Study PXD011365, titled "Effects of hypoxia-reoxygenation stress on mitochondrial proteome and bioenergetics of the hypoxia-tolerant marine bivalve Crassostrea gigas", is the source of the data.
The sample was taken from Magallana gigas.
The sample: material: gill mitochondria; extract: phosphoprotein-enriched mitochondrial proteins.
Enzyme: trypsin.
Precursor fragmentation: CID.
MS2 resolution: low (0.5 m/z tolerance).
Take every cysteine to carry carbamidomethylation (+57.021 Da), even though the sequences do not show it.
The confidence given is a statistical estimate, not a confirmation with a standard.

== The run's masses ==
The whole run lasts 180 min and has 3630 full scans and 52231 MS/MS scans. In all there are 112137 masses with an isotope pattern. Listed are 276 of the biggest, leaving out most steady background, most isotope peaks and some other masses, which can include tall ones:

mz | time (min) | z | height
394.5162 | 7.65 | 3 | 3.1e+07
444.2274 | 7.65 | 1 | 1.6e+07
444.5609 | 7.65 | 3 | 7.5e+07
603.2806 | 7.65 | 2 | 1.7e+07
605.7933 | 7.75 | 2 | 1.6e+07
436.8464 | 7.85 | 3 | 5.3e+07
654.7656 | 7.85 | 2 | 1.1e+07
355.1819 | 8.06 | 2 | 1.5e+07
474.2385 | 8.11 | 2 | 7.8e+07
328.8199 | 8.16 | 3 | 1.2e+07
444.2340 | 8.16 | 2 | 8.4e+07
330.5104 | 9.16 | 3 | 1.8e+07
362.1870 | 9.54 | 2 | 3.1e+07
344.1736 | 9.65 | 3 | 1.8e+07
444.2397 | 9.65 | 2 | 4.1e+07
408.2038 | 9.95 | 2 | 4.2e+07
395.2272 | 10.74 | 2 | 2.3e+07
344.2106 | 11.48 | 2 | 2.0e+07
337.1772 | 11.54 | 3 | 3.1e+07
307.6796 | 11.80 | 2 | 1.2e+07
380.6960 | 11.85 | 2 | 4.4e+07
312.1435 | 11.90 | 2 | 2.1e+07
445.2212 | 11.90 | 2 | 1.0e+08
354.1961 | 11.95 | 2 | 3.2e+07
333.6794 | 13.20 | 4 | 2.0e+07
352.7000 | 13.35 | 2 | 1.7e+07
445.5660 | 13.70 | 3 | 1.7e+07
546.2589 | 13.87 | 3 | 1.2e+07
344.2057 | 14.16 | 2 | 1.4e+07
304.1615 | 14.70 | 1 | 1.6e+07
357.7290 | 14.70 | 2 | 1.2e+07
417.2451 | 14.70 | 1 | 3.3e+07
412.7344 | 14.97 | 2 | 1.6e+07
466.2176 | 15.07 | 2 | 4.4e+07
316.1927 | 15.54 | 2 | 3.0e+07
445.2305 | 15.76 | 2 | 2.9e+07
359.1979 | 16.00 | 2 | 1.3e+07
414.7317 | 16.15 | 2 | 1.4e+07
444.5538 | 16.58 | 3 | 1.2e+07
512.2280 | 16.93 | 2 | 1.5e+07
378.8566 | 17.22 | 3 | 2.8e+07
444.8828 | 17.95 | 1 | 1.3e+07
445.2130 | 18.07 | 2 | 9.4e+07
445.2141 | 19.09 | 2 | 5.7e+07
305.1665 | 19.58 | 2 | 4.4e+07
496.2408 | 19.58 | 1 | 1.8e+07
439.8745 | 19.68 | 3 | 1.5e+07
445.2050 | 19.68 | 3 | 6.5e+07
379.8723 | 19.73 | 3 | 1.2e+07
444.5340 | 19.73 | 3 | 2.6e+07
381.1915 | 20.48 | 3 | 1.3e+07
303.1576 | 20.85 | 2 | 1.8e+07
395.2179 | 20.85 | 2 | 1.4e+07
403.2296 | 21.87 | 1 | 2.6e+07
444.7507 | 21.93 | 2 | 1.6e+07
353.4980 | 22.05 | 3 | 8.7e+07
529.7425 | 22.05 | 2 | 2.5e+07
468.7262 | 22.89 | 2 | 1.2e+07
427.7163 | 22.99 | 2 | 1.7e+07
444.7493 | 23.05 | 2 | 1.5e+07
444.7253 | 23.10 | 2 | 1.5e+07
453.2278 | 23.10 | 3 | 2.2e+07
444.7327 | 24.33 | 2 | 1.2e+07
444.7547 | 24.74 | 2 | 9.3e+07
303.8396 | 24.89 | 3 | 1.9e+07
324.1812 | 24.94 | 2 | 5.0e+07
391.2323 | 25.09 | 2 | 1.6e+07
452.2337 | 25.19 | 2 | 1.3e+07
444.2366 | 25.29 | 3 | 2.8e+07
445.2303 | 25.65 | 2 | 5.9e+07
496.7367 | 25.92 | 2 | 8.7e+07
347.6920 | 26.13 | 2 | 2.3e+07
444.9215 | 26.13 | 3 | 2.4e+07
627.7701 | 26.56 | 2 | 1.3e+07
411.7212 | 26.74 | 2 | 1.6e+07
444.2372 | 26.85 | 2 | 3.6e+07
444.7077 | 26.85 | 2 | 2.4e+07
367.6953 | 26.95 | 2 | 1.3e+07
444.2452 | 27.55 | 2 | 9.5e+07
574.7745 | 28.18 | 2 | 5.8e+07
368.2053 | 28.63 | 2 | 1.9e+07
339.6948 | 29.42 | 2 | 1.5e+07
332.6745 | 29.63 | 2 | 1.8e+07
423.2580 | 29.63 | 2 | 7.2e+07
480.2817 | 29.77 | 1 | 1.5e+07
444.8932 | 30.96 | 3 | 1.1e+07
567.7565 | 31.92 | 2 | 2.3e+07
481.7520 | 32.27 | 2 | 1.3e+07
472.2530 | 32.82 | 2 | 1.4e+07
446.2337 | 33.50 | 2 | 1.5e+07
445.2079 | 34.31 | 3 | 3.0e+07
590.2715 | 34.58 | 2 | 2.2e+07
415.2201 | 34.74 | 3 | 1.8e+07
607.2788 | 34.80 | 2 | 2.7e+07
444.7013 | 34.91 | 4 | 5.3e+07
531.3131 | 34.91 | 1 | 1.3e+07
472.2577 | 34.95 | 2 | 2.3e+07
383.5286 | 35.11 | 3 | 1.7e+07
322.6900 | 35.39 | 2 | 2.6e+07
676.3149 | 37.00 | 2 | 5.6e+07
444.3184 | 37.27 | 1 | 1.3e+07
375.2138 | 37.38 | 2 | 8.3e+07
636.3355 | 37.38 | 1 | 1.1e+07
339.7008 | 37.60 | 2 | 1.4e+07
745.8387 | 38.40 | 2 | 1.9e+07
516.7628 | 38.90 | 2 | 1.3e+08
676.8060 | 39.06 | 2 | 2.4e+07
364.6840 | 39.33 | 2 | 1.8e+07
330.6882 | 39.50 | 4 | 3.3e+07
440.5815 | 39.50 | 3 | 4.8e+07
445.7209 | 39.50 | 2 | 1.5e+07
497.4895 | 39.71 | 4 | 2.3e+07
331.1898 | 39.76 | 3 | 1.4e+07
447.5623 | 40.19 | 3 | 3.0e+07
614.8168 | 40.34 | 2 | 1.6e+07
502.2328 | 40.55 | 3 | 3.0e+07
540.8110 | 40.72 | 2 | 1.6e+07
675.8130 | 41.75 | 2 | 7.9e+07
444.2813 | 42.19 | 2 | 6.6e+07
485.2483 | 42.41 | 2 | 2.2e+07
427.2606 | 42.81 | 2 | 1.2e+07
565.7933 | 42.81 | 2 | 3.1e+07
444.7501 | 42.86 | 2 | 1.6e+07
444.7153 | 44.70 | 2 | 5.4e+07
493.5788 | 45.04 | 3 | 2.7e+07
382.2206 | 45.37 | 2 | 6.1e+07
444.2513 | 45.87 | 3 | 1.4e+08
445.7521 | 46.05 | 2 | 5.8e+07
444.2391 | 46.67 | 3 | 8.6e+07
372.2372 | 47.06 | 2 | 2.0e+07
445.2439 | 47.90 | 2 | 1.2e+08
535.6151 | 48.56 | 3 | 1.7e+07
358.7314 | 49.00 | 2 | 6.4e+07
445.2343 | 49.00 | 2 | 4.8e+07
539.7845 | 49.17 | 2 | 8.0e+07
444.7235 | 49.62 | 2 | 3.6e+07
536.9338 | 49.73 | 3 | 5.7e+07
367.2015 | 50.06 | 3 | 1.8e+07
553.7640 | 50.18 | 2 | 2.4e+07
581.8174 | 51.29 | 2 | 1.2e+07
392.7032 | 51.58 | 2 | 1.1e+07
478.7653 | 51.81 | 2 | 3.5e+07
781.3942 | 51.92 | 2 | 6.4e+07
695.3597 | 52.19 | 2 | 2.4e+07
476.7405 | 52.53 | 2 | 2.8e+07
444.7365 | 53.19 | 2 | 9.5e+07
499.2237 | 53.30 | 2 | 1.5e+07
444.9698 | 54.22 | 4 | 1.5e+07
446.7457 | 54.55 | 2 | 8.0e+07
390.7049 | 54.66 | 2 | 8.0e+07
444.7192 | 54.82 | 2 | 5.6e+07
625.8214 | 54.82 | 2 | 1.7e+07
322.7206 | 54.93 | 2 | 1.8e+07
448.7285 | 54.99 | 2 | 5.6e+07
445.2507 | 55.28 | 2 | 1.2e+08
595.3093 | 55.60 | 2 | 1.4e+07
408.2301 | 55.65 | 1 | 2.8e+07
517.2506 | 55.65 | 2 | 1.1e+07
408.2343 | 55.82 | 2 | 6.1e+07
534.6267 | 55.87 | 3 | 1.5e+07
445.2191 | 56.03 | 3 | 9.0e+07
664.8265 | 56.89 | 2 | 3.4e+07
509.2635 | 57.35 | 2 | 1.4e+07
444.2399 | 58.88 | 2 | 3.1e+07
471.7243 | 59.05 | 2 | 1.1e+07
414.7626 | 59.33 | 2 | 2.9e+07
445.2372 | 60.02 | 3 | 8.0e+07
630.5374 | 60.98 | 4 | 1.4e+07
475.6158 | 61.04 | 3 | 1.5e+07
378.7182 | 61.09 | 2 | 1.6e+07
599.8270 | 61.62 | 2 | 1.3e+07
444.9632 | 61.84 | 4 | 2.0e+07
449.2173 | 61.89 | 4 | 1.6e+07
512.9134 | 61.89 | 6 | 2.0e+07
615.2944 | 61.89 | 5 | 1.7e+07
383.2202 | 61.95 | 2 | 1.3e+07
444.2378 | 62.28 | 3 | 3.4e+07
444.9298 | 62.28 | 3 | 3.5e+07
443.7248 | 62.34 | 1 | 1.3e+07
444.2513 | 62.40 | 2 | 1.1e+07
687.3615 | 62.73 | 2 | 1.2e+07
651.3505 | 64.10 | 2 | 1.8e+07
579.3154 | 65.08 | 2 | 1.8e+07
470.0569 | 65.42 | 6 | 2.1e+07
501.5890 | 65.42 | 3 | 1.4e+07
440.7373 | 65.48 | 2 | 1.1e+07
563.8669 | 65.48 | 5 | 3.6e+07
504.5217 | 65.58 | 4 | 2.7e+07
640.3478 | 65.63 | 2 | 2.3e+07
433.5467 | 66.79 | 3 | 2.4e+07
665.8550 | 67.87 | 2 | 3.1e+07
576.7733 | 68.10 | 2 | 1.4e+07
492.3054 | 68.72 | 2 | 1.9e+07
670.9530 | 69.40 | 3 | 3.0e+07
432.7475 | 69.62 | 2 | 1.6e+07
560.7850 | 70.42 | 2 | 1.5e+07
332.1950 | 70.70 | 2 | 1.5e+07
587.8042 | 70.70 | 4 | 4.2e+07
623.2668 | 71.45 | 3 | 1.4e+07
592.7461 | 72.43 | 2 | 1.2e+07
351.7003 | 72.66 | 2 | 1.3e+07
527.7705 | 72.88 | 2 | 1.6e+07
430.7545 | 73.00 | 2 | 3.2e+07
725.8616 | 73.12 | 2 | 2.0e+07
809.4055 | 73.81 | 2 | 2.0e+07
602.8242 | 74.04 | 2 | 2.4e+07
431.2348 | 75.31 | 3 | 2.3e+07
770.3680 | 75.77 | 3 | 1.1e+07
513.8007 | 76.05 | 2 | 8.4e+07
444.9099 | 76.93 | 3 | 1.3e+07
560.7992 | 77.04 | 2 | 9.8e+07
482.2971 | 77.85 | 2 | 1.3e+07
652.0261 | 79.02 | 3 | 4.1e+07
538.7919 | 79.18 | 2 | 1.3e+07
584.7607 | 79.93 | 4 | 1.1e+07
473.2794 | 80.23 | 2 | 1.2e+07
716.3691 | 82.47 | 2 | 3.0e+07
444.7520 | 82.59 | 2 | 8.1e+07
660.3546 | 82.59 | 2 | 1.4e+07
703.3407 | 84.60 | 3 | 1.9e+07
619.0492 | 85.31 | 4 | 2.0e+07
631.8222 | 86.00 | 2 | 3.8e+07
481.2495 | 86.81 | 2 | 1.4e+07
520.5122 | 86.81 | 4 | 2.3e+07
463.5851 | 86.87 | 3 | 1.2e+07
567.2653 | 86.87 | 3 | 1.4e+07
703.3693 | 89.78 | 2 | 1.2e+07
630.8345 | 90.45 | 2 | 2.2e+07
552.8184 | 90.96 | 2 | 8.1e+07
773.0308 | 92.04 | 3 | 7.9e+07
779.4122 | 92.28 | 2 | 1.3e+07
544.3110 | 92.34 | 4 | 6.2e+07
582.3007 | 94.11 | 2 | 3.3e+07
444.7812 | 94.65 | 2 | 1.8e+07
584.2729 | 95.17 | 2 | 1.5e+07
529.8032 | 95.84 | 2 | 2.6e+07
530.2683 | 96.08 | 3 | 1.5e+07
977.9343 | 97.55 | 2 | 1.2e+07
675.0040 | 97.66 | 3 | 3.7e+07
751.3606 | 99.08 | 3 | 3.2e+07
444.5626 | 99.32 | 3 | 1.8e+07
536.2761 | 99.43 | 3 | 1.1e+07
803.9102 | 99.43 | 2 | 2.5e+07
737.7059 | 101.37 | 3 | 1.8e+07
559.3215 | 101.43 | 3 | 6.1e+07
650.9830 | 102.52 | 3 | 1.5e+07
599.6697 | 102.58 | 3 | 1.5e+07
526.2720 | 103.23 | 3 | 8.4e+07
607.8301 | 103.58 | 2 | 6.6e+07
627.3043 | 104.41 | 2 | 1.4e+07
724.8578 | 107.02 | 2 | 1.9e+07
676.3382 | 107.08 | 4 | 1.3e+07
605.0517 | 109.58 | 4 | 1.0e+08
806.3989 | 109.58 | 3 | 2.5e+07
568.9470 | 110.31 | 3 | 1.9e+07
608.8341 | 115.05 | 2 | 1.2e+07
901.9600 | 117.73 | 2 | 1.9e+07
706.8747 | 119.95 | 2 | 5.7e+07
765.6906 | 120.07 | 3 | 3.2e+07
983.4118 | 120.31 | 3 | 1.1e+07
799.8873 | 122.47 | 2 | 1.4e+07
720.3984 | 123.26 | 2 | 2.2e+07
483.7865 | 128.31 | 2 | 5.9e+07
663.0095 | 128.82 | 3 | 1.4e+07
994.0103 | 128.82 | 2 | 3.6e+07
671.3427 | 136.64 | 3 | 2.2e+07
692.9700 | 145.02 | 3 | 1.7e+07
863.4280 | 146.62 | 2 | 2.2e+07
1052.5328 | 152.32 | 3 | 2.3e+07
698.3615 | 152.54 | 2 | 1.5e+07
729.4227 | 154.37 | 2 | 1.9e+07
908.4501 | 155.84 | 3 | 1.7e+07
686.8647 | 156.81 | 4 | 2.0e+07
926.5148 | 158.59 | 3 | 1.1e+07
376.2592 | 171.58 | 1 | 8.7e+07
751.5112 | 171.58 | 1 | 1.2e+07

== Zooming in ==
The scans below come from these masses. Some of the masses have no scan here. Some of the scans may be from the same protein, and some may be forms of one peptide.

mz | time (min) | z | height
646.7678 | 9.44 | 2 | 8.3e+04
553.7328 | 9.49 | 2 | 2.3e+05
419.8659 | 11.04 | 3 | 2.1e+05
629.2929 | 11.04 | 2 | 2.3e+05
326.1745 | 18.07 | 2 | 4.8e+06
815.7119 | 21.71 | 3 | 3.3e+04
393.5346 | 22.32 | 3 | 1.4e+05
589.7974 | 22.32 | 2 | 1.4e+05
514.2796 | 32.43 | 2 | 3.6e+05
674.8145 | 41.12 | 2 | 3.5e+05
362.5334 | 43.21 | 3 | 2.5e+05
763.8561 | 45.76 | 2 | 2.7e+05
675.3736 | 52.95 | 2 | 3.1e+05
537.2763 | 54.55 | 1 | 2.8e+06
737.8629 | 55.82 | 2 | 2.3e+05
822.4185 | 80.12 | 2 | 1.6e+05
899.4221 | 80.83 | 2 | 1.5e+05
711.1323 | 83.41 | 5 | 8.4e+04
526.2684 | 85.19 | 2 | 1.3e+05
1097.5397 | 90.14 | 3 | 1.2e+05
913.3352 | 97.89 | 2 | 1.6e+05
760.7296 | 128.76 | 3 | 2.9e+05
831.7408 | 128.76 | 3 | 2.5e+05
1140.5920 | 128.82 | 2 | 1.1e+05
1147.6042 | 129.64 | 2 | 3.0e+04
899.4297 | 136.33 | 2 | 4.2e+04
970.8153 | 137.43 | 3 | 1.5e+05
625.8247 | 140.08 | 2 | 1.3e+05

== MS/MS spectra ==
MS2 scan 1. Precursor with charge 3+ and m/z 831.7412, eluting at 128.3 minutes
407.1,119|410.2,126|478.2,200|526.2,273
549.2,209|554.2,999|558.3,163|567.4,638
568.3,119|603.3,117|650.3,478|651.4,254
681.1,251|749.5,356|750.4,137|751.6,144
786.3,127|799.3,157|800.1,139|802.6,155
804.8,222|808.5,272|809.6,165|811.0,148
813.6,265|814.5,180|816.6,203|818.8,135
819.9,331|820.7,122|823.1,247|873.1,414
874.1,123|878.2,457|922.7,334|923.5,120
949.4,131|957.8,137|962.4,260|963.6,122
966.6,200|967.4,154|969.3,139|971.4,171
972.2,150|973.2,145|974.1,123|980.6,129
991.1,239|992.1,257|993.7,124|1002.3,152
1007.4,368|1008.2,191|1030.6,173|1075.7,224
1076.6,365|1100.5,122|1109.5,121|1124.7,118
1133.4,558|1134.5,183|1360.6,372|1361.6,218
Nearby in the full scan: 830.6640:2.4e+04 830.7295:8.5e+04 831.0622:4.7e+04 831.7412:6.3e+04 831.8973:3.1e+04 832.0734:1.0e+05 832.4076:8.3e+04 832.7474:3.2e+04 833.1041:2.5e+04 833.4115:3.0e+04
Assignments:
  549.2 y4
  650.3 y5 +T
  749.5 y6 +V
  878.2 y7 +E
  949.4 y8 +A
  1133.4 y10 +PS
  567.4 y10++
  1076.6 y19++
  1360.6 b12
  681.1 b12++
  808.5 b15++ +PSA
  873.1 b16++ +E
  922.7 b17++ +V
  1030.6 b19++ +TD
  651.4 y5 isotope
  750.4 y6 isotope
  1134.5 y10 isotope
  1361.6 b12 isotope
Likeliest peptide: VELGIPHELWDAPSAEVTDMQR 0.99
From: Canopy-like protein 3 (CGI_10025608, K1QUP8, Magallana gigas)

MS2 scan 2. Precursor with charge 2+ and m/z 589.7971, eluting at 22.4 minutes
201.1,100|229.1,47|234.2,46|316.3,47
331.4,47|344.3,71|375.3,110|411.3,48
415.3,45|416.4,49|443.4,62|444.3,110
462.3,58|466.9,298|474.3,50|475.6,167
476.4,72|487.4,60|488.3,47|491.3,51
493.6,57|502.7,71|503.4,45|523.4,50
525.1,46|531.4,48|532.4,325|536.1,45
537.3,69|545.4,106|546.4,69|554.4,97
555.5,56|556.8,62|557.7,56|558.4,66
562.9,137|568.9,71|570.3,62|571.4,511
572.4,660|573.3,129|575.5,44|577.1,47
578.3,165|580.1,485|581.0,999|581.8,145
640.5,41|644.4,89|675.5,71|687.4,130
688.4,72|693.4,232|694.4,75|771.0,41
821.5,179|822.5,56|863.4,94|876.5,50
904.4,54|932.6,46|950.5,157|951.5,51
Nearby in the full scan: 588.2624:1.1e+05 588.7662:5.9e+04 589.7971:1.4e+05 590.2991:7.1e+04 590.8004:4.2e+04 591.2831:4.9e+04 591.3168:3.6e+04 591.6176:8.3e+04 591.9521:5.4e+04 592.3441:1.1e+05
Assignments:
  234.2 y2 +SK
  491.3 y5 +ASV
  578.3 y6 +S
  693.4 y7 +D
  821.5 y8 +K
  950.5 y9 +E
  532.4 y10++ +L
  229.1 b2 +DL
  316.3 y3-NH3
  474.3 y5-NH3
  932.6 y9-H2O
  466.9 y9-H2O++
  201.1 a2
  581.0 prec-H2O++
  694.4 y7 isotope
  822.5 y8 isotope
  951.5 y9 isotope
Likeliest peptide: DLEKDSASVSK 0.99
From: Vitellogenin-6 (CGI_10021817, K1QNA2, Magallana gigas)

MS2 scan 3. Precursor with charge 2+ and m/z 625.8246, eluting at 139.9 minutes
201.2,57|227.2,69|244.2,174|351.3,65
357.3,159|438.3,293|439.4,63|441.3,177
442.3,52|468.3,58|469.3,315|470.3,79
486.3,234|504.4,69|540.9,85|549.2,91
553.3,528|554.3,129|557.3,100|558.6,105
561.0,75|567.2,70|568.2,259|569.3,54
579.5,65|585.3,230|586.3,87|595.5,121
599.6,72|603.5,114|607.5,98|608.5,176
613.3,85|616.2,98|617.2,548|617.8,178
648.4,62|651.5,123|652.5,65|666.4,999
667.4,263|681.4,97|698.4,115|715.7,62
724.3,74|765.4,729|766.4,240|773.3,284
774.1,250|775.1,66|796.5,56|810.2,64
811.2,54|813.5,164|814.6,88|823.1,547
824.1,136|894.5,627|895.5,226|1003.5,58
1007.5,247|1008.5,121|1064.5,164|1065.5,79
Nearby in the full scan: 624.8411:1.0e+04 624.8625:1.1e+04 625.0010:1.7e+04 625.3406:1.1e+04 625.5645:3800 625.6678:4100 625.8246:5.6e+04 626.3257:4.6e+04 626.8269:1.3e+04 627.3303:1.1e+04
Assignments:
  351.3 y3 +FGK
  438.3 y4 +S
  553.3 y5 +D
  666.4 y6 +L
  765.4 y7 +V
  894.5 y8 +E
  1007.5 y9 +L
  504.4 y9++
  1064.5 y10 +G
  244.2 b2 +WG
  357.3 b3 +L
  486.3 b4 +E
  585.3 b5 +V
  698.4 b6 +L
  813.5 b7 +D
  648.4 y6-H2O
  227.2 b2-NH3
  468.3 b4-H2O
  567.2 b5-H2O
  557.3 a5
  617.2 prec-H2O++
  439.4 y4 isotope
  554.3 y5 isotope
  586.3 b5 isotope
  667.4 y6 isotope
  766.4 y7 isotope
  814.6 b7 isotope
  895.5 y8 isotope
  1008.5 y9 isotope
  1065.5 y10 isotope
Likeliest peptide: WGLEVLDSFGK 0.99
From: Nose resistant-to-fluoxetine protein N-terminal domain-containing protein (A0A8W8KSV0, Magallana gigas)

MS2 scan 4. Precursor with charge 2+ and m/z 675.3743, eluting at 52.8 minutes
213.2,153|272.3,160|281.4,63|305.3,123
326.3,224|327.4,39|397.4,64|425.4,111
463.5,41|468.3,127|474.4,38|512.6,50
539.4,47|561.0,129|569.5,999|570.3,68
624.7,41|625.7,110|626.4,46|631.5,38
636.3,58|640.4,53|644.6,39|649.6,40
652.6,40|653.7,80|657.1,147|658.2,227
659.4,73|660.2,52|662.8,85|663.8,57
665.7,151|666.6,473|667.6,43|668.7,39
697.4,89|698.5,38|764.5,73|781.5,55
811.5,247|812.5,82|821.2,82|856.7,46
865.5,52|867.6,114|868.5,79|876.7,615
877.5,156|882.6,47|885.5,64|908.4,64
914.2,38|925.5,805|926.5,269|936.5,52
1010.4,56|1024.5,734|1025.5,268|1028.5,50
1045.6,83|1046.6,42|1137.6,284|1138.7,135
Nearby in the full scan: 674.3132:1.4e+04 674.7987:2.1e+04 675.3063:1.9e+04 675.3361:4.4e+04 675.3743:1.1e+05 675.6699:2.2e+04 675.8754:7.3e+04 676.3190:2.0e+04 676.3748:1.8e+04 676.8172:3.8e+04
Assignments:
  305.3 y3 +SAK
  468.3 y4 +Y
  569.5 y5 +T
  697.4 y6 +Q
  811.5 y7 +N
  925.5 y8 +N
  463.5 y8++
  1024.5 y9 +V
  1137.6 y10 +I
  213.2 b2 +VL
  326.3 b3 +I
  425.4 b4 +V
  539.4 b5 +N
  781.5 b7 +NQ
  882.6 b8 +T
  1045.6 b9 +Y
  908.4 y8-NH3
  764.5 b7-NH3
  865.5 b8-NH3
  1028.5 b9-NH3
  397.4 a4
  666.6 prec-H2O++
  570.3 y5 isotope
  698.5 y6 isotope
  812.5 y7 isotope
  926.5 y8 isotope
  1025.5 y9 isotope
  1046.6 b9 isotope
  1138.7 y10 isotope
Likeliest peptide: VLIVNNQTYSAK 0.99
From: Caspase family p20 domain-containing protein (A0A8W8KUK1, Magallana gigas)

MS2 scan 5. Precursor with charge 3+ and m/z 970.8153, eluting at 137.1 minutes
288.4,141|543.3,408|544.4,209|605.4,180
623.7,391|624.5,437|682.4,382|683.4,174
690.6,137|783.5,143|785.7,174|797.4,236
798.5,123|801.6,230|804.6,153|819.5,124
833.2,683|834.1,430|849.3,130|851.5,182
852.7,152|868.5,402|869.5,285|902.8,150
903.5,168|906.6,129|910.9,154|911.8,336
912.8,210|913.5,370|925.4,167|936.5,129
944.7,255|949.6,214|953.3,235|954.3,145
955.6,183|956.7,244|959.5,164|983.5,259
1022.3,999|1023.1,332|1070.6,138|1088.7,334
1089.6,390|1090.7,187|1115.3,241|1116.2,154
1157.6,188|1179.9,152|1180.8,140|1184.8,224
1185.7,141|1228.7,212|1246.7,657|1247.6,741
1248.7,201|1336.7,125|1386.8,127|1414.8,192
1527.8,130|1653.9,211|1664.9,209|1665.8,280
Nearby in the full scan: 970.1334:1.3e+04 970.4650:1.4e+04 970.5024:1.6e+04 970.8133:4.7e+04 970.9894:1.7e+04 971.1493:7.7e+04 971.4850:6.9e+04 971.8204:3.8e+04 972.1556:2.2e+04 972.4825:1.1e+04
Assignments:
  543.3 y5
  949.6 y8 +MFQ
  1246.7 y11 +PAE
  623.7 y11++
  801.6 y14++ +QQV
  1022.3 y18++
  1115.3 y20++ +SV
  1179.9 y21++ +E
  682.4 b6
  868.5 b8 +SV
  983.5 b9 +D
  783.5 b14++
  1664.9 b15 +V
  833.2 b15++
  1184.8 b21++
  1228.7 y11-H2O
  851.5 b8-NH3
  683.4 b6 isotope
  869.5 b8 isotope
Likeliest peptide: INDPIESVDPTQQQVPAEMFQPLTGR 0.90
From: Vitellogenin-6 (CGI_10021817, K1QNA2, Magallana gigas)

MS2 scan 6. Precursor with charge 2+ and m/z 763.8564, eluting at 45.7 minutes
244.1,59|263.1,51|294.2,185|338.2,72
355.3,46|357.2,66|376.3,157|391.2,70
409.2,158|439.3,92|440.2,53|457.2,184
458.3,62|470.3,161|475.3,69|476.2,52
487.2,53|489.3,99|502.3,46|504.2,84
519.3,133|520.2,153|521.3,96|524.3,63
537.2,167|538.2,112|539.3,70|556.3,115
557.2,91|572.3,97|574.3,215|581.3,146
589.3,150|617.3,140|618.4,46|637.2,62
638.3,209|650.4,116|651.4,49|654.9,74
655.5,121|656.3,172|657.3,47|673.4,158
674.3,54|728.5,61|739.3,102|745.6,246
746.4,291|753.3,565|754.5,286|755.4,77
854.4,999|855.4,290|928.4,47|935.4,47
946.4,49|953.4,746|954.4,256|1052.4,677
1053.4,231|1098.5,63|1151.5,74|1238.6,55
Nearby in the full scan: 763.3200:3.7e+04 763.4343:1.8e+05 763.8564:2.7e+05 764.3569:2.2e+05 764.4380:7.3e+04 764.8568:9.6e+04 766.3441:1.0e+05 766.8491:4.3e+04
Assignments:
  338.2 y2 +YR
  524.3 y4 +GE
  581.3 y5 +G
  638.3 y6 +G
  753.3 y7 +N[Deamidated]
  854.4 y8 +T
  953.4 y9 +V
  1052.4 y10 +V
  1151.5 y11 +V
  1238.6 y12 +S
  376.3 b4
  475.3 b5 +V
  574.3 b6 +V
  673.4 b7 +V
  946.4 b10 +TN[Deamidated]G
  935.4 y9-H2O
  457.2 b5-H2O
  556.3 b6-H2O
  656.3 b7-NH3
  928.4 b10-H2O
  746.4 a8
  657.3 b7-NH3 isotope
  674.3 b7 isotope
  754.5 y7 isotope
  855.4 y8 isotope
  954.4 y9 isotope
  1053.4 y10 isotope
Likeliest peptide: NSSSVVVTN[Deamidated]GGGEYR 0.99
From: B box-type domain-containing protein (A0A8W8MF13, Magallana gigas)

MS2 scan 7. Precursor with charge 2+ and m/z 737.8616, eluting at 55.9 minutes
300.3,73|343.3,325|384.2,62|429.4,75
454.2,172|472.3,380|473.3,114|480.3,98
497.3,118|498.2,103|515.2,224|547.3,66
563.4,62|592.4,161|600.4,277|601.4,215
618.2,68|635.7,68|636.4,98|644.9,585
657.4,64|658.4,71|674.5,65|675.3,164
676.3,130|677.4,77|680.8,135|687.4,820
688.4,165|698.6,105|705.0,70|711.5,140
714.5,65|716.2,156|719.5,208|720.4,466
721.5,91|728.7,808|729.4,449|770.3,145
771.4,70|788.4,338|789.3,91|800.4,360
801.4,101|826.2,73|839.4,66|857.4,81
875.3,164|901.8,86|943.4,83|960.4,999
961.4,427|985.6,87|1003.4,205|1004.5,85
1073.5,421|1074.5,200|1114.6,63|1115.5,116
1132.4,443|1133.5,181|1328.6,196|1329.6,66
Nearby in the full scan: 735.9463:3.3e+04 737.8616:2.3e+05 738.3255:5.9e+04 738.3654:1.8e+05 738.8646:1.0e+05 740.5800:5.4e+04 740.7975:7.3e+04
Assignments:
  343.3 y3 +PVK
  472.3 y4 +E
  600.4 y5 +Q
  687.4 y6 +S
  800.4 y7 +L
  960.4 y8 +C
  1073.5 y9 +L
  644.9 y11++ +SQ
  515.2 b5
  675.3 b6 +C
  788.4 b7 +L
  875.3 b8 +S
  1003.4 b9 +Q
  1132.4 b10 +E
  1328.6 b12 +PV
  454.2 y4-H2O
  943.4 y8-NH3
  592.4 y10-H2O++
  384.2 b4-H2O
  497.3 b5-H2O
  657.4 b6-H2O
  770.3 b7-H2O
  857.4 b8-H2O
  1114.6 b10-H2O
  1115.5 b10-NH3
  728.7 prec-H2O++
  473.3 y4 isotope
  688.4 y6 isotope
  789.3 b7 isotope
  801.4 y7 isotope
  961.4 y8 isotope
  1004.5 b9 isotope
  1074.5 y9 isotope
  1133.5 b10 isotope
  1329.6 b12 isotope
Likeliest peptide: GESQLCLSQEPVK 0.99
From: Vitellogenin-6 (CGI_10021817, K1QNA2, Magallana gigas)

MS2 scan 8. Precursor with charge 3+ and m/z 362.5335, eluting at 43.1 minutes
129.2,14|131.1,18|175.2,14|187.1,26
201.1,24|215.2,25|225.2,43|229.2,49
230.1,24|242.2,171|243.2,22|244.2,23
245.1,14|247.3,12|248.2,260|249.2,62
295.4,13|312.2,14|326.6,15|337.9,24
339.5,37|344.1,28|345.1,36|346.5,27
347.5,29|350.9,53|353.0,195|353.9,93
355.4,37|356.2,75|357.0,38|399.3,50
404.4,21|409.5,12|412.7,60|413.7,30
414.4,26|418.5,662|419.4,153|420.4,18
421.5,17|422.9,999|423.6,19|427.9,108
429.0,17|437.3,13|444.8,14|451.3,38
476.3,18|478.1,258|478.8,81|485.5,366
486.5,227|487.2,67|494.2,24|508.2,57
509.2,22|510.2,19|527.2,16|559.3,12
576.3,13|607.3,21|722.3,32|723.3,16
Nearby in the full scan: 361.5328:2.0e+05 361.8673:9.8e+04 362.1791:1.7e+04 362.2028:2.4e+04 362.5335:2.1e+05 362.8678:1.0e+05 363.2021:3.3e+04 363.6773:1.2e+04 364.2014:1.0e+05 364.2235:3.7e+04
Assignments:
  399.3 y3 +SHR
  337.9 y5++ +FQ
  422.9 y7++ +IG
  242.2 b2 +IQ
  355.4 b3 +I
  478.1 y8-H2O++
  225.2 b2-NH3
Likeliest peptide: IQIGFQSHR 0.99
From: Eukaryotic translation initiation factor 4E (A0A8W8KY06, Magallana gigas)

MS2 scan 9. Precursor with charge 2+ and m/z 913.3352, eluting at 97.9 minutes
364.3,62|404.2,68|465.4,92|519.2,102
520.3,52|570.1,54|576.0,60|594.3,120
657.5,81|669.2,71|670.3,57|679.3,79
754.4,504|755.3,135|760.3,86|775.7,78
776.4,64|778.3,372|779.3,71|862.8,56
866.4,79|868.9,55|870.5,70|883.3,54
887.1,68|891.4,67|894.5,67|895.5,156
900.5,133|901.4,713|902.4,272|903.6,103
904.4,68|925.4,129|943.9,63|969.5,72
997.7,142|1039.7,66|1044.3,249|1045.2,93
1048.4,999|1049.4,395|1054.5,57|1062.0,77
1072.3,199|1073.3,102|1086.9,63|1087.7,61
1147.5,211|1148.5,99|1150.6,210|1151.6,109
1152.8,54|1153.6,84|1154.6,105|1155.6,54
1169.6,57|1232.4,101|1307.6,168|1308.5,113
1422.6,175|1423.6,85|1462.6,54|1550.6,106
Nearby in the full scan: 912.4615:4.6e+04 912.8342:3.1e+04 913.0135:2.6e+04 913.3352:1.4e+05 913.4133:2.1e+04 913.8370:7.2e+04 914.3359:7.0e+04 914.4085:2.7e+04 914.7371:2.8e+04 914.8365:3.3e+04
Assignments:
  364.3 y3 +CGK
  465.4 y4 +T
  594.3 y5 +E
  754.4 y6 +C
  901.4 y7 +F
  1048.4 y8 +F
  1147.5 y9 +V
  1307.6 y10 +C
  1422.6 y11 +D
  1550.6 y13 +GA
  404.2 b4
  519.2 b5 +D
  679.3 b6 +C
  778.3 b7 +V
  925.4 b8 +F
  1072.3 b9 +F
  1232.4 b10 +C
  1462.6 b12 +ET
  883.3 y7-H2O
  760.3 b7-H2O
  1054.5 b9-H2O
  755.3 y6 isotope
  779.3 b7 isotope
  902.4 y7 isotope
  1049.4 y8 isotope
  1073.3 b9 isotope
  1148.5 y9 isotope
  1308.5 y10 isotope
  1423.6 y11 isotope
Likeliest peptide: DCGADCVFFCETCGK 0.99
From: B box-type domain-containing protein (A0A8W8MF13, Magallana gigas)

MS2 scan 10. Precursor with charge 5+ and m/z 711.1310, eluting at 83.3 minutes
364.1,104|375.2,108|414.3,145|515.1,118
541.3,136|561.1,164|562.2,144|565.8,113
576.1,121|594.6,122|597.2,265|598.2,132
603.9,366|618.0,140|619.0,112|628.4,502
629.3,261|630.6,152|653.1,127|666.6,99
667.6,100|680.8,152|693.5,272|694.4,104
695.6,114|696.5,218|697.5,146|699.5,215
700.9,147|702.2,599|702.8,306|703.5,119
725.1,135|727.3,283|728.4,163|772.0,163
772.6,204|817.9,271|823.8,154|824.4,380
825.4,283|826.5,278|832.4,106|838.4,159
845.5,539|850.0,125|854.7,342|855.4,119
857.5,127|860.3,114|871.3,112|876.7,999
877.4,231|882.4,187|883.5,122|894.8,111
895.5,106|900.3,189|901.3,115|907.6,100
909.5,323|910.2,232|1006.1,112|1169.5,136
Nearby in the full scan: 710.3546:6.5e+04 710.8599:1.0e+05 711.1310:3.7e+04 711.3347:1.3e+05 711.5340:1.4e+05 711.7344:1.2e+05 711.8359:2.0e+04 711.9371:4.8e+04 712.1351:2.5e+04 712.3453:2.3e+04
Assignments:
  628.4 y5
  727.3 y6 +V
  882.4 y15++
  565.8 b8++
  772.0 b12++
  845.5 b13++ +F
  876.7 b21+++
  909.5 b22+++ +V
  541.3 y4 or b4
  629.3 y5 isotope
  728.4 y6 isotope
Likeliest peptide: HFIE[Methyl]CEHYTTPLFVTENHNQDVVVSNHDR 0.45; alternatively HFIECE[Methyl]HYTTPLFVTENHNQDVVVSNHDR 0.40; alternatively none of these 0.15
From: B box-type domain-containing protein (A0A8W8MF13, Magallana gigas)

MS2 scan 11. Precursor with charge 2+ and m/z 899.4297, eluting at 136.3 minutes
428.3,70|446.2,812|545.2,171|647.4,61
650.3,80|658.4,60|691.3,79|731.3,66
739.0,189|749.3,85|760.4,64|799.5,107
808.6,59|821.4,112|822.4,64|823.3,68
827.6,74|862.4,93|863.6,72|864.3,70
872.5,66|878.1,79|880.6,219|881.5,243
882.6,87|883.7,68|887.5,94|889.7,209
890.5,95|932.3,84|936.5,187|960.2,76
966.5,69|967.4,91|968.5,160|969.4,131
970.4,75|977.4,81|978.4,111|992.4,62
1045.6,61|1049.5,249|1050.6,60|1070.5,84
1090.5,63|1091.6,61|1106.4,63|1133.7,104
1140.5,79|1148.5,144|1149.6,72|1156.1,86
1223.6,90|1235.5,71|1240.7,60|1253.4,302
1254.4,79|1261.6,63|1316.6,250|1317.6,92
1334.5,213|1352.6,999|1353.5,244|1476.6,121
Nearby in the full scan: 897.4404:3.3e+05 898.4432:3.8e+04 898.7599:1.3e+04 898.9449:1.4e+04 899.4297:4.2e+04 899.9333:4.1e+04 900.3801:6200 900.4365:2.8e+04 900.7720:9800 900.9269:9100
Assignments:
  446.2 y4
  545.2 y5 +V
  658.4 y6 +L
  821.4 y7 +Y
  936.5 y8 +D
  1049.5 y9 +L
  1148.5 y10 +V
  1261.6 y11 +L
  650.3 b6
  749.3 b7 +V
  862.4 b8 +L
  977.4 b9 +D
  1140.5 b10 +Y
  1253.4 b11 +L
  1352.6 b12 +V
  731.3 b7-H2O
  1235.5 b11-H2O
  1334.5 b12-H2O
  822.4 y7 isotope
  1050.6 y9 isotope
  1149.6 y10 isotope
  1254.4 b11 isotope
  1353.5 b12 isotope
Likeliest peptide: SDSSCLVLDYLVPDSK 0.99
From: Vitellogenin-6 (CGI_10021817, K1QNA2, Magallana gigas)

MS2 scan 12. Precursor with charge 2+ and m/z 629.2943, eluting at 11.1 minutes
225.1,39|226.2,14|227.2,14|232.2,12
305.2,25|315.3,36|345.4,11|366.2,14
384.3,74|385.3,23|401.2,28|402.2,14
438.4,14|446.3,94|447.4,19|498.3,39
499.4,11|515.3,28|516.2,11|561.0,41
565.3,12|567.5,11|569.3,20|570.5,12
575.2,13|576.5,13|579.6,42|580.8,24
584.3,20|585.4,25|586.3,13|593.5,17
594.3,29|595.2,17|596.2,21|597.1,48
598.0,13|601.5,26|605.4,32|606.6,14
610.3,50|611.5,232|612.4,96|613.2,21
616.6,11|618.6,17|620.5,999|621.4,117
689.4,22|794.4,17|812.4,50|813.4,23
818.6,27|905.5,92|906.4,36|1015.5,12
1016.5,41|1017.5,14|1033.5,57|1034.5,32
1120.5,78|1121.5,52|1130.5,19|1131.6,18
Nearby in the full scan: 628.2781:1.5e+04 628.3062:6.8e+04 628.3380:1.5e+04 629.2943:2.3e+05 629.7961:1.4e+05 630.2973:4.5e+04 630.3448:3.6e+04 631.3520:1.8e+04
Assignments:
  446.3 y4
  689.4 y6 +QD
  905.5 y8 +SE
  1033.5 y9 +Q
  1120.5 y10 +S
  561.0 y10++
  225.1 b2 +HS
  569.3 b5 +QSE
  812.4 b7 +QD
  1016.5 y9-NH3
  620.5 prec-H2O++
  447.4 y4 isotope
  813.4 b7 isotope
  906.4 y8 isotope
  1017.5 y9-NH3 isotope
  1034.5 y9 isotope
  1121.5 y10 isotope
Likeliest peptide: HSQSEQDTLGR 0.99
From: Vitellogenin-6 (CGI_10021817, K1QNA2, Magallana gigas)

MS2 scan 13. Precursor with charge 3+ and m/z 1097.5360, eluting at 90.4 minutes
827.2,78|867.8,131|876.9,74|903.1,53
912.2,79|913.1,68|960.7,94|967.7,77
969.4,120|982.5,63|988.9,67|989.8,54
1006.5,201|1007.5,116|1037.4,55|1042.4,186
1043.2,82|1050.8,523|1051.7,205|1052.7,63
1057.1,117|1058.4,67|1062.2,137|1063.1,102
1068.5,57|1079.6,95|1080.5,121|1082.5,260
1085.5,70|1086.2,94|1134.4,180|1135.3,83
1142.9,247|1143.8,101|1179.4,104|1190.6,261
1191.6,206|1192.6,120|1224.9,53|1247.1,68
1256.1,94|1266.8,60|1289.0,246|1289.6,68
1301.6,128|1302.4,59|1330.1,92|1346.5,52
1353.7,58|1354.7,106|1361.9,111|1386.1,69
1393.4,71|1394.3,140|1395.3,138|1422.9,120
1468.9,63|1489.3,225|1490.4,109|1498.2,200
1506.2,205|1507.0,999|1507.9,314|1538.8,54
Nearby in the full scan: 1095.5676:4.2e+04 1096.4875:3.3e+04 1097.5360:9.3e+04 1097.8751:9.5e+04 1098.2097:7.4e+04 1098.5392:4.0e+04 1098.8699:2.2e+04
Assignments:
  1006.5 y10
  1190.6 y12 +PS
  1353.7 y13 +Y
  1538.8 y15 +AN
  1361.9 y26++
  1489.3 y29++ +PGT
  876.9 b17++
  969.4 b19++ +AN
  1050.8 b20++ +Y
  1142.9 b22++ +PS
  1301.6 b25++ +PGY
  1330.1 b26++ +G
  1394.3 b27++ +Q
  1422.9 b28++ +G
  1507.0 b30++ +PA
  960.7 b19-H2O++
  1007.5 y10 isotope
Likeliest peptide: NAQPGTVIHPGQPQ[Deamidated]VQVANYPSPGYGQGPAPY 0.15; alternatively NAQPGTVIHPGQ[Deamidated]PQVQVANYPSPGYGQGPAPY 0.15; alternatively NAQPGTVIHPGQPQVQ[Deamidated]VANYPSPGYGQGPAPY 0.15; alternatively N[Deamidated]AQPGTVIHPGQPQVQVANYPSPGYGQGPAPY 0.15; alternatively none of these 0.40
From: Cysteine and tyrosine-rich protein 1 (A0A8W8HYN1, Magallana gigas), if the peptide is right

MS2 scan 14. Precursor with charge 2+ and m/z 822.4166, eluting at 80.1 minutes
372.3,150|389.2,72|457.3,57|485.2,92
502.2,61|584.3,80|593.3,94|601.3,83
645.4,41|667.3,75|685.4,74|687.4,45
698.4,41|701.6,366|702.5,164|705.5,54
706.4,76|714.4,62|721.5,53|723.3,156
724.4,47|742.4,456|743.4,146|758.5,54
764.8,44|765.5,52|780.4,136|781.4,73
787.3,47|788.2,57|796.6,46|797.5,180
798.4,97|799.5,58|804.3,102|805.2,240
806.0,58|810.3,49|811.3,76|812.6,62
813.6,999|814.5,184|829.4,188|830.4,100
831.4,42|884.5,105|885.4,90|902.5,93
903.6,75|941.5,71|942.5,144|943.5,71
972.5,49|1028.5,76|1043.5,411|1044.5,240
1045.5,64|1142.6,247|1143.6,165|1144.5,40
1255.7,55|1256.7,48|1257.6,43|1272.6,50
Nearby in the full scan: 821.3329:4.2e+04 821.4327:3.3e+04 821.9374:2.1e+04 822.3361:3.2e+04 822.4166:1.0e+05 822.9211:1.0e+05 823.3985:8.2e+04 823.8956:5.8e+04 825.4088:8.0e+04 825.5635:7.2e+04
Assignments:
  372.3 y3 +PQK
  645.4 y6 +GTD
  742.4 y7 +P
  829.4 y8 +S
  942.5 y9 +L
  1043.5 y10 +T
  1142.6 y11 +V
  758.5 y14++ +EMI
  389.2 b3 +QEM
  502.2 b4 +I
  601.3 b5 +V
  902.5 b8 +TLS
  1272.6 b12
  811.3 y8-H2O
  485.2 b4-NH3
  584.3 b5-NH3
  685.4 b6-NH3
  797.5 b7-H2O
  884.5 b8-H2O
  813.6 prec-H2O++
  743.4 y7 isotope
  830.4 y8 isotope
  943.5 y9 isotope
  1044.5 y10 isotope
  1143.6 y11 isotope
Likeliest peptide: QEMIVTLSPGTDPQK 0.99
From: a variant or close relative of Vitellogenin-6 (CGI_10021817, K1QNA2, Magallana gigas)

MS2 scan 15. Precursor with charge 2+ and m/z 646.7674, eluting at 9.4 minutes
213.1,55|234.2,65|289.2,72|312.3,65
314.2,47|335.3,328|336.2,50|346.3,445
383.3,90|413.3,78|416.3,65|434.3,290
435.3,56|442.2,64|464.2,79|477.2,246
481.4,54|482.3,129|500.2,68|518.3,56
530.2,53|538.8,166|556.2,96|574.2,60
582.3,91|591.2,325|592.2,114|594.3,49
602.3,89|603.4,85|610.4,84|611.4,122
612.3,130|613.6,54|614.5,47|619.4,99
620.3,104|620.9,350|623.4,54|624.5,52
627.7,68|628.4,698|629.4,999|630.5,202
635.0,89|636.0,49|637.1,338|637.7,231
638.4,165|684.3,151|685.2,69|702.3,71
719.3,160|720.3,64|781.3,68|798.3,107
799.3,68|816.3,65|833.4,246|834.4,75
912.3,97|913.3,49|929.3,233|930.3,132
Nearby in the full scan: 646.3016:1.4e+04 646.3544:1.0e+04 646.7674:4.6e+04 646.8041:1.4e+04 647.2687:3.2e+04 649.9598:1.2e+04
Assignments:
  289.2 y3 +GGR
  346.3 y4 +G
  477.2 y5 +M
  591.2 y6 +N
  719.3 y7 +Q
  833.4 y8 +N
  538.8 y10++ +DQ
  582.3 y11++ +S
  574.2 b5
  314.2 b3-H2O
  442.2 b4-H2O
  556.2 b5-H2O
  684.3 b6-H2O
  798.3 b7-H2O
  929.3 b8-H2O
  637.7 prec-H2O++
  592.2 y6 isotope
  720.3 y7 isotope
  834.4 y8 isotope
  930.3 b8-H2O isotope
Likeliest peptide: ESDQNQNMGGGR 0.99
From: RRM domain-containing protein (A0A8W8HSD0, Magallana gigas)

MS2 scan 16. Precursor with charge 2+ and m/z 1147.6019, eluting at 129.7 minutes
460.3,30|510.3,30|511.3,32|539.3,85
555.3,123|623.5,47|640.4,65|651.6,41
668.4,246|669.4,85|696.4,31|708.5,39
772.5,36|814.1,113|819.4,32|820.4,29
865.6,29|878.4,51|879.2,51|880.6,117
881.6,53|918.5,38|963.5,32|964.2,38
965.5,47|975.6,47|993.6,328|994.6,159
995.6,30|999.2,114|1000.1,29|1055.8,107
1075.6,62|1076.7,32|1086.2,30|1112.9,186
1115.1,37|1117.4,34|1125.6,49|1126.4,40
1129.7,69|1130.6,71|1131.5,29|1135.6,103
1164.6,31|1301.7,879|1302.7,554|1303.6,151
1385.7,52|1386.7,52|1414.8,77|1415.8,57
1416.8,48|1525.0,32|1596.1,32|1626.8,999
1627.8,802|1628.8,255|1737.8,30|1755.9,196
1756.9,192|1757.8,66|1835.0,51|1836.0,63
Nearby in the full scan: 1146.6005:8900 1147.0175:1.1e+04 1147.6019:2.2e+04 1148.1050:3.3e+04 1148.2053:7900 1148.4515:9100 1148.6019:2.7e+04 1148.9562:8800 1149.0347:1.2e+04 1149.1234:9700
Assignments:
  460.3 y4
  772.5 y7 +AQI
  1075.6 y9 +CE[Methyl]
  1301.7 y11 +PE
  1414.8 y12 +I
  1626.8 y14 +PD
  814.1 y14++
  1755.9 y15 +E
  878.4 y15++
  963.5 y17++ +GI
  999.2 y18++ +A
  1055.8 y19++ +L
  539.3 b6
  668.4 b7 +E
  880.6 b9 +PD
  993.6 b10 +I
  1835.0 b17
  555.3 y5-H2O
  1737.8 y15-H2O
  975.6 b10-H2O
  511.3 a6
  640.4 a7
  669.4 b7 isotope
  881.6 b9 isotope
  994.6 b10 isotope
  1076.7 y9 isotope
  1302.7 y11 isotope
  1415.8 y12 isotope
  1627.8 y14 isotope
  1756.9 y15 isotope
  1836.0 b17 isotope
Likeliest peptide: AILAGIEPDIPECE[Methyl]AQIAELK 0.80; alternatively AILAGIEPDIPE[Methyl]CEAQIAELK 0.05
From: B box-type domain-containing protein (A0A8W8MF13, Magallana gigas)

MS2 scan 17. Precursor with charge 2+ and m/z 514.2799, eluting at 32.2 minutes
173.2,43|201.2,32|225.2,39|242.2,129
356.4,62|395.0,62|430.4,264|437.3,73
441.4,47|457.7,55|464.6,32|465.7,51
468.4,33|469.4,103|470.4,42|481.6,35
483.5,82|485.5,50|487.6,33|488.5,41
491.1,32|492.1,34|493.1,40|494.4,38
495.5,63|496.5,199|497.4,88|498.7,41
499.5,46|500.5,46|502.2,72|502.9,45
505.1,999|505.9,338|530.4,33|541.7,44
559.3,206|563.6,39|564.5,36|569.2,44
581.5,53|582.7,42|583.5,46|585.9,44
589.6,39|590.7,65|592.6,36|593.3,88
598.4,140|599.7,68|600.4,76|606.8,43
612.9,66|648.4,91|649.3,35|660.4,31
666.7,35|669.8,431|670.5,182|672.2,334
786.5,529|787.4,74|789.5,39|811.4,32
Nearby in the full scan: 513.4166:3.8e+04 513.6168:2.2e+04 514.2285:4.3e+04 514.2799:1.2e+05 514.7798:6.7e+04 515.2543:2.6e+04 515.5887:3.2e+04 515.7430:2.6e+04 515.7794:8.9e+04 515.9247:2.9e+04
Assignments:
  430.4 y4
  559.3 y5 +E
  786.5 y7 +NL
  242.2 b2 +IQ
  356.4 b3 +N
  469.4 b4 +L
  598.4 b5 +E
  225.2 b2-NH3
  441.4 a4
  505.1 prec-H2O++
  470.4 b4 isotope
  787.4 y7 isotope
Likeliest peptide: IQNLEPSAR 0.99
From: Vitellogenin-6 (CGI_10021817, K1QNA2, Magallana gigas)

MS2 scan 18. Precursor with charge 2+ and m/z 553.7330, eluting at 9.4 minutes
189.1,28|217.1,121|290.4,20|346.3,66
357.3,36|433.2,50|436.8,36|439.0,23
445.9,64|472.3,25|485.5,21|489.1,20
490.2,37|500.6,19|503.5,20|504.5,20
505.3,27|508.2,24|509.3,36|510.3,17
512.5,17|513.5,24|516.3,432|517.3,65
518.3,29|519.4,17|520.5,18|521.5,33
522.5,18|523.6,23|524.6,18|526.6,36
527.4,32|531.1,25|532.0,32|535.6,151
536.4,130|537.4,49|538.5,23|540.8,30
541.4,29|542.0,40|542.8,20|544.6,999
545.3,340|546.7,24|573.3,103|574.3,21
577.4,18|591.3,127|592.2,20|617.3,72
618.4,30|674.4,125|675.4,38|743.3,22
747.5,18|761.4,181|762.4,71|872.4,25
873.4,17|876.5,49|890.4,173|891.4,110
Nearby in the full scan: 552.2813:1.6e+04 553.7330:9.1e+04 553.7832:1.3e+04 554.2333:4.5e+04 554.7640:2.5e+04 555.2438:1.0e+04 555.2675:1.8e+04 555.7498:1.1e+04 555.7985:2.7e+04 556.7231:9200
Assignments:
  516.3 y4
  617.3 y5 +T
  674.4 y6 +G
  761.4 y7 +S
  890.4 y8 +E
  217.1 b2 +SE
  346.3 b3 +E
  433.2 b4 +S
  490.2 b5 +G
  591.3 b6 +T
  743.3 y7-H2O
  872.4 y8-H2O
  472.3 b5-H2O
  573.3 b6-H2O
  189.1 a2
  544.6 prec-H2O++
  517.3 y4 isotope
  574.3 b6-H2O isotope
  592.2 b6 isotope
  618.4 y5 isotope
  675.4 y6 isotope
  762.4 y7 isotope
  891.4 y8 isotope
Likeliest peptide: SEESGTPEDR 0.99
From: Vitellogenin-6 (CGI_10021817, K1QNA2, Magallana gigas)

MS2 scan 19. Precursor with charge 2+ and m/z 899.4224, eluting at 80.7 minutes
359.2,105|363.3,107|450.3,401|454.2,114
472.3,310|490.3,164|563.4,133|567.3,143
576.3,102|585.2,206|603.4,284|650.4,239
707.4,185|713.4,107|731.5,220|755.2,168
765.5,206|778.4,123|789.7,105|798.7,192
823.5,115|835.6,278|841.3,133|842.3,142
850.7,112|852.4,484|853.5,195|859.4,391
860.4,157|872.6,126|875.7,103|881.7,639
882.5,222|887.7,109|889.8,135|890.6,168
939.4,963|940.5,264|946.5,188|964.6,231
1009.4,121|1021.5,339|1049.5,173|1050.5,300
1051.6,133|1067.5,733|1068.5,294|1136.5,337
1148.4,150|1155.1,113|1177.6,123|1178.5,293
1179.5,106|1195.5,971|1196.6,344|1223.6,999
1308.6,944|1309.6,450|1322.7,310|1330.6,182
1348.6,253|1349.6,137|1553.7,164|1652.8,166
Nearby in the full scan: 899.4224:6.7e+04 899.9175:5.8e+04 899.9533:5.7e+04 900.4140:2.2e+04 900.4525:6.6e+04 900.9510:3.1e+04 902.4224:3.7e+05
Assignments:
  363.3 y3 +TDK
  450.3 y4 +S
  563.4 y5 +L
  650.4 y6 +S
  765.5 y7 +D
  852.4 y8 +S
  939.4 y9 +S
  1067.5 y10 +Q
  1195.5 y11 +Q
  1308.6 y12 +L
  755.2 y14++ +SI
  798.7 y15++ +S
  490.3 b5
  603.4 b6 +L
  731.5 b7 +Q
  859.4 b8 +Q
  946.5 b9 +S
  1148.4 b11 +SD
  1348.6 b13 +SL
  1049.5 y10-H2O
  1050.5 y10-NH3
  1177.6 y11-H2O
  1178.5 y11-NH3
  359.2 b4-H2O
  472.3 b5-H2O
  585.2 b6-H2O
  713.4 b7-H2O
  841.3 b8-H2O
  1330.6 b13-H2O
  842.3 b8-NH3 or y16++
  890.6 prec-H2O++
  853.5 y8 isotope
  860.4 b8 isotope
  940.5 y9 isotope
  1051.6 y10-NH3 isotope
  1068.5 y10 isotope
  1179.5 y11-NH3 isotope
  1196.6 y11 isotope
  1309.6 y12 isotope
  1349.6 b13 isotope
Likeliest peptide: DSSSILQQSSDSLSTDK 0.99
From: Vitellogenin-6 (CGI_10021817, K1QNA2, Magallana gigas) (or a close relative)

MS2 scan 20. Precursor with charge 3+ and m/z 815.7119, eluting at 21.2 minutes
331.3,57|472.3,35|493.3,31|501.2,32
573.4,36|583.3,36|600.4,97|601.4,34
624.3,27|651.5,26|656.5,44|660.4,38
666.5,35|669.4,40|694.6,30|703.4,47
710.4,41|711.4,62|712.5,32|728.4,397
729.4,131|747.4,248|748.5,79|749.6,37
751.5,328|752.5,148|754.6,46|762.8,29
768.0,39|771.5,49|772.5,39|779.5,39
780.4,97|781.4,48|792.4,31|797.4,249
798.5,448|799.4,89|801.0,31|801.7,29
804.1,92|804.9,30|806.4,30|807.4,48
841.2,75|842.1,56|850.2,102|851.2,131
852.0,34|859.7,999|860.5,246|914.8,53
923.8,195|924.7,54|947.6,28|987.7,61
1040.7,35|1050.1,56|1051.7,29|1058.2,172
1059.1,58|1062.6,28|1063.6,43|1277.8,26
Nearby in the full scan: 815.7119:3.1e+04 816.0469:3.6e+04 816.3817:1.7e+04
Assignments:
  331.3 y3 +PSK
  573.4 y5 +NQ
  660.4 y6 +S
  747.4 y7 +S
  947.6 y9 +TV
  1062.6 y10 +D
  1277.8 y12 +SQ
  703.4 y13++ +Q
  859.7 y16++ +PSQ
  923.8 y17++ +Q
  987.7 y18++ +Q
  1051.7 y19++ +Q
  472.3 b4
  600.4 b5 +Q
  728.4 b6 +Q
  1040.7 b9 +PSQ
  850.2 b15++
  1058.2 b19++
  583.3 b5-NH3
  710.4 b6-H2O
  711.4 b6-NH3
  797.4 a7
  601.4 b5 isotope
  712.5 b6-NH3 isotope
  729.4 b6 isotope
  748.5 y7 isotope
Likeliest peptide: SQQQQQPSQQSQDTVSSNQPSK 0.99
From: Vitellogenin-6 (CGI_10021817, K1QNA2, Magallana gigas)

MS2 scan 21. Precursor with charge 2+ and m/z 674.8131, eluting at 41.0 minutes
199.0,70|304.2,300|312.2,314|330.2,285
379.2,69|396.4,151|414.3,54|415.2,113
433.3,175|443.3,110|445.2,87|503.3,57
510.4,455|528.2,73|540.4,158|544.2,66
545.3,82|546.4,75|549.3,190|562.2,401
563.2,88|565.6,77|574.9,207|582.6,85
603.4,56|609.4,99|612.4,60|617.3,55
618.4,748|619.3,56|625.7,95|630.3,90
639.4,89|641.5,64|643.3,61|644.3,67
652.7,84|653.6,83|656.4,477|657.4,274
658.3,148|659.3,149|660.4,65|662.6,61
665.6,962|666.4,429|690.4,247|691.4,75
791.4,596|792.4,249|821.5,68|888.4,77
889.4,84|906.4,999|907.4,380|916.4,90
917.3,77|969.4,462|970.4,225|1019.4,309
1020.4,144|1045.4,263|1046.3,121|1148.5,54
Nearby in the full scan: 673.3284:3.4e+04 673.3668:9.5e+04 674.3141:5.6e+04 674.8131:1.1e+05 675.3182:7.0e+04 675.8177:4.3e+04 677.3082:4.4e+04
Assignments:
  304.2 y2 +ER
  433.3 y3 +E
  562.2 y4 +E
  690.4 y5 +K
  791.4 y6 +T
  396.4 y6++
  906.4 y7 +D
  1019.4 y8 +I
  510.4 y8++
  1148.5 y9 +E
  574.9 y9++
  618.4 y10++ +S
  330.2 b3 +[Acetyl]-ASE
  443.3 b4 +I
  659.3 b6 +DT
  916.4 b8 +KE
  1045.4 b9 +E
  544.2 y4-H2O
  545.3 y4-NH3
  888.4 y7-H2O
  889.4 y7-NH3
  609.4 y10-H2O++
  312.2 b3-H2O
  415.2 a4 or y3-H2O
  665.6 prec-H2O++
  563.2 y4 isotope
  660.4 b6 isotope
  691.4 y5 isotope
  792.4 y6 isotope
  907.4 y7 isotope
  1020.4 y8 isotope
  1046.3 b9 isotope
Likeliest peptide: [Acetyl]-ASEIDTKEEER 0.99
From: Eukaryotic translation initiation factor 4E (A0A8W8KY06, Magallana gigas)

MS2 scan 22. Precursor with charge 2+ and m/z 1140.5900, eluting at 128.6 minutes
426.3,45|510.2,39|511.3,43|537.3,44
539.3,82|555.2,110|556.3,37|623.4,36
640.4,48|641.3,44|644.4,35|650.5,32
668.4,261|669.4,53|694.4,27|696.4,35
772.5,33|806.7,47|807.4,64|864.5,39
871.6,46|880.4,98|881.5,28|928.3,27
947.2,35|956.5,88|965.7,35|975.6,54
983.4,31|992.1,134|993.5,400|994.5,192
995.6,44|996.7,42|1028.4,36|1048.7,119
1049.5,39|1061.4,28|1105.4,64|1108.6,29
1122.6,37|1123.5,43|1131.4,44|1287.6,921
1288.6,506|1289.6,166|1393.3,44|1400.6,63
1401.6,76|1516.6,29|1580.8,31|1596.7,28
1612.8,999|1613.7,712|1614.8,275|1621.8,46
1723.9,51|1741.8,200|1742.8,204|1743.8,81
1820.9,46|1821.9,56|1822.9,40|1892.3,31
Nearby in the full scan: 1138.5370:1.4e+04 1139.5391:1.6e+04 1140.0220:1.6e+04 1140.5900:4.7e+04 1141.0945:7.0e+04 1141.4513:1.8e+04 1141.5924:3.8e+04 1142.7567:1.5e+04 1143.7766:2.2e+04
Assignments:
  772.5 y7
  1061.4 y9 +CE
  1287.6 y11 +PE
  644.4 y11++
  1400.6 y12 +I
  1612.8 y14 +PD
  1741.8 y15 +E
  871.6 y15++
  956.5 y17++ +GI
  992.1 y18++ +A
  1048.7 y19++ +L
  426.3 b5
  539.3 b6 +I
  668.4 b7 +E
  880.4 b9 +PD
  993.5 b10 +I
  1820.9 b17
  555.2 y5-H2O
  1723.9 y15-H2O
  975.6 b10-H2O
  511.3 a6
  640.4 a7
  669.4 b7 isotope
  881.5 b9 isotope
  994.5 b10 isotope
  1288.6 y11 isotope
  1613.7 y14 isotope
  1742.8 y15 isotope
  1821.9 b17 isotope
Likeliest peptide: AILAGIEPDIPECEAQIAELK 0.99
From: B box-type domain-containing protein (A0A8W8MF13, Magallana gigas)

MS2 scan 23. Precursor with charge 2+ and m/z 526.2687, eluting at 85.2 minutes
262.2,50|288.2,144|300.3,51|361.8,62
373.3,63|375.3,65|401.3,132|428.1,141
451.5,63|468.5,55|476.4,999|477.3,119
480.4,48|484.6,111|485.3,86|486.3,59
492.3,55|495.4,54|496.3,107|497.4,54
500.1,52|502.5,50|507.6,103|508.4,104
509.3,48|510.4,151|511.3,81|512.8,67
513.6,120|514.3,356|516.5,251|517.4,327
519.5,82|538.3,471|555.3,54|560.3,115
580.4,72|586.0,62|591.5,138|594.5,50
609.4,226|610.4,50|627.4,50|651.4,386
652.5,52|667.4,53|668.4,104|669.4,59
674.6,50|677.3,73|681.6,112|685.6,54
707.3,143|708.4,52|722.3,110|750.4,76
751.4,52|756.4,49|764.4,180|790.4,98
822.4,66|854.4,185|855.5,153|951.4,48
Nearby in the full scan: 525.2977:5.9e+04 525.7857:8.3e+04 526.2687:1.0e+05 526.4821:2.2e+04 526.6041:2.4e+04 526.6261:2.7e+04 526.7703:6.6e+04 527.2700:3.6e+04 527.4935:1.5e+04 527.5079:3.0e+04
Assignments:
  262.2 y2 +DK
  375.3 y3 +I
  538.3 y4 +Y
  651.4 y5 +I
  764.4 y6 +L
  288.2 b3 +DGD
  401.3 b4 +L
  514.3 b5 +I
  677.3 b6 +Y
  790.4 b7 +I
  496.3 b5-H2O
  517.4 prec-H2O++
  652.5 y5 isotope
Likeliest peptide: DGDLIYIDK 0.99
From: B box-type domain-containing protein (A0A8W8MF13, Magallana gigas)

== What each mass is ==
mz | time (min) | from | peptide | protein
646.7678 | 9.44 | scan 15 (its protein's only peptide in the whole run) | ESDQNQNMGGGR | RRM domain-containing protein (A0A8W8HSD0) (rests on one peptide)
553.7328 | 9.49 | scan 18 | SEESGTPEDR | Vitellogenin-6 (K1QNA2)
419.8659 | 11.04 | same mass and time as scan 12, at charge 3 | HSQSEQDTLGR | Vitellogenin-6 (K1QNA2)
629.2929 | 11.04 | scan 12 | HSQSEQDTLGR | Vitellogenin-6 (K1QNA2)
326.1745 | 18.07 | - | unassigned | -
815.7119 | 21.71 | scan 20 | SQQQQQPSQQSQDTVSSNQPSK | Vitellogenin-6 (K1QNA2)
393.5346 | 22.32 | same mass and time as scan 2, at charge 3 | DLEKDSASVSK | Vitellogenin-6 (K1QNA2)
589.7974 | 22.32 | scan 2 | DLEKDSASVSK | Vitellogenin-6 (K1QNA2)
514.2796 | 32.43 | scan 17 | IQNLEPSAR | Vitellogenin-6 (K1QNA2)
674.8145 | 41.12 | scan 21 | [Acetyl]-ASEIDTKEEER | Eukaryotic translation initiation factor 4E (A0A8W8KY06)
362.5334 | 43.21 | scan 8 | IQIGFQSHR | Eukaryotic translation initiation factor 4E (A0A8W8KY06)
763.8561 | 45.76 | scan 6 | NSSSVVVTN[Deamidated]GGGEYR | B box-type domain-containing protein (A0A8W8MF13)
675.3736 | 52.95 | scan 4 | VLIVNNQTYSAK | Caspase family p20 domain-containing protein (A0A8W8KUK1)
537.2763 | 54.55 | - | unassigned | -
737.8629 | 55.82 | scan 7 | GESQLCLSQEPVK | Vitellogenin-6 (K1QNA2)
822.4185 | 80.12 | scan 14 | QEMIVTLSPGTDPQK | a variant or close relative of Vitellogenin-6 (K1QNA2)
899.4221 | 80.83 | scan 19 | DSSSILQQSSDSLSTDK | Vitellogenin-6 (K1QNA2) (or a close relative)
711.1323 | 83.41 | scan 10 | HFIE[Methyl]CEHYTTPLFVTENHNQDVVVSNHDR (site uncertain) | B box-type domain-containing protein (A0A8W8MF13)
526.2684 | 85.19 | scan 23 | DGDLIYIDK | B box-type domain-containing protein (A0A8W8MF13)
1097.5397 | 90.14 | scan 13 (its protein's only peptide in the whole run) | NAQPGTVIHPGQPQ[Deamidated]VQVANYPSPGYGQGPAPY (only a guess) | Cysteine and tyrosine-rich protein 1 (A0A8W8HYN1), if the peptide is right (rests on one peptide)
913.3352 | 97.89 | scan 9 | DCGADCVFFCETCGK | B box-type domain-containing protein (A0A8W8MF13)
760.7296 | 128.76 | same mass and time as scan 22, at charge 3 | AILAGIEPDIPECEAQIAELK | B box-type domain-containing protein (A0A8W8MF13)
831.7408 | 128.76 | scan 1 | VELGIPHELWDAPSAEVTDMQR | Canopy-like protein 3 (K1QUP8)
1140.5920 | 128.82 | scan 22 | AILAGIEPDIPECEAQIAELK | B box-type domain-containing protein (A0A8W8MF13)
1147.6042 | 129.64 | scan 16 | AILAGIEPDIPECE[Methyl]AQIAELK (site uncertain) | B box-type domain-containing protein (A0A8W8MF13)
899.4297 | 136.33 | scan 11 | SDSSCLVLDYLVPDSK | Vitellogenin-6 (K1QNA2)
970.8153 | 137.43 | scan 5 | INDPIESVDPTQQQVPAEMFQPLTGR | Vitellogenin-6 (K1QNA2)
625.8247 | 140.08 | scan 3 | WGLEVLDSFGK | Nose resistant-to-fluoxetine protein N-terminal domain-containing protein (A0A8W8KSV0)

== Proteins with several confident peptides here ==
- Scans 2, 5, 7, 11, 12, 14, 17, 18, 19 and 20: 10 peptides of Vitellogenin-6 (CGI_10021817, K1QNA2, Magallana gigas) or of its close relatives.
- Scans 6, 9, 10, 16, 22 and 23: 5 peptides of B box-type domain-containing protein (A0A8W8MF13, Magallana gigas). These scans cover residues 9-23, 127-147, 342-350 and 414-457 of its 582 residues.
- Scans 8 and 21: 2 peptides of Eukaryotic translation initiation factor 4E (A0A8W8KY06, Magallana gigas). These scans cover residues 92-102 and 281-289 of its 305 residues.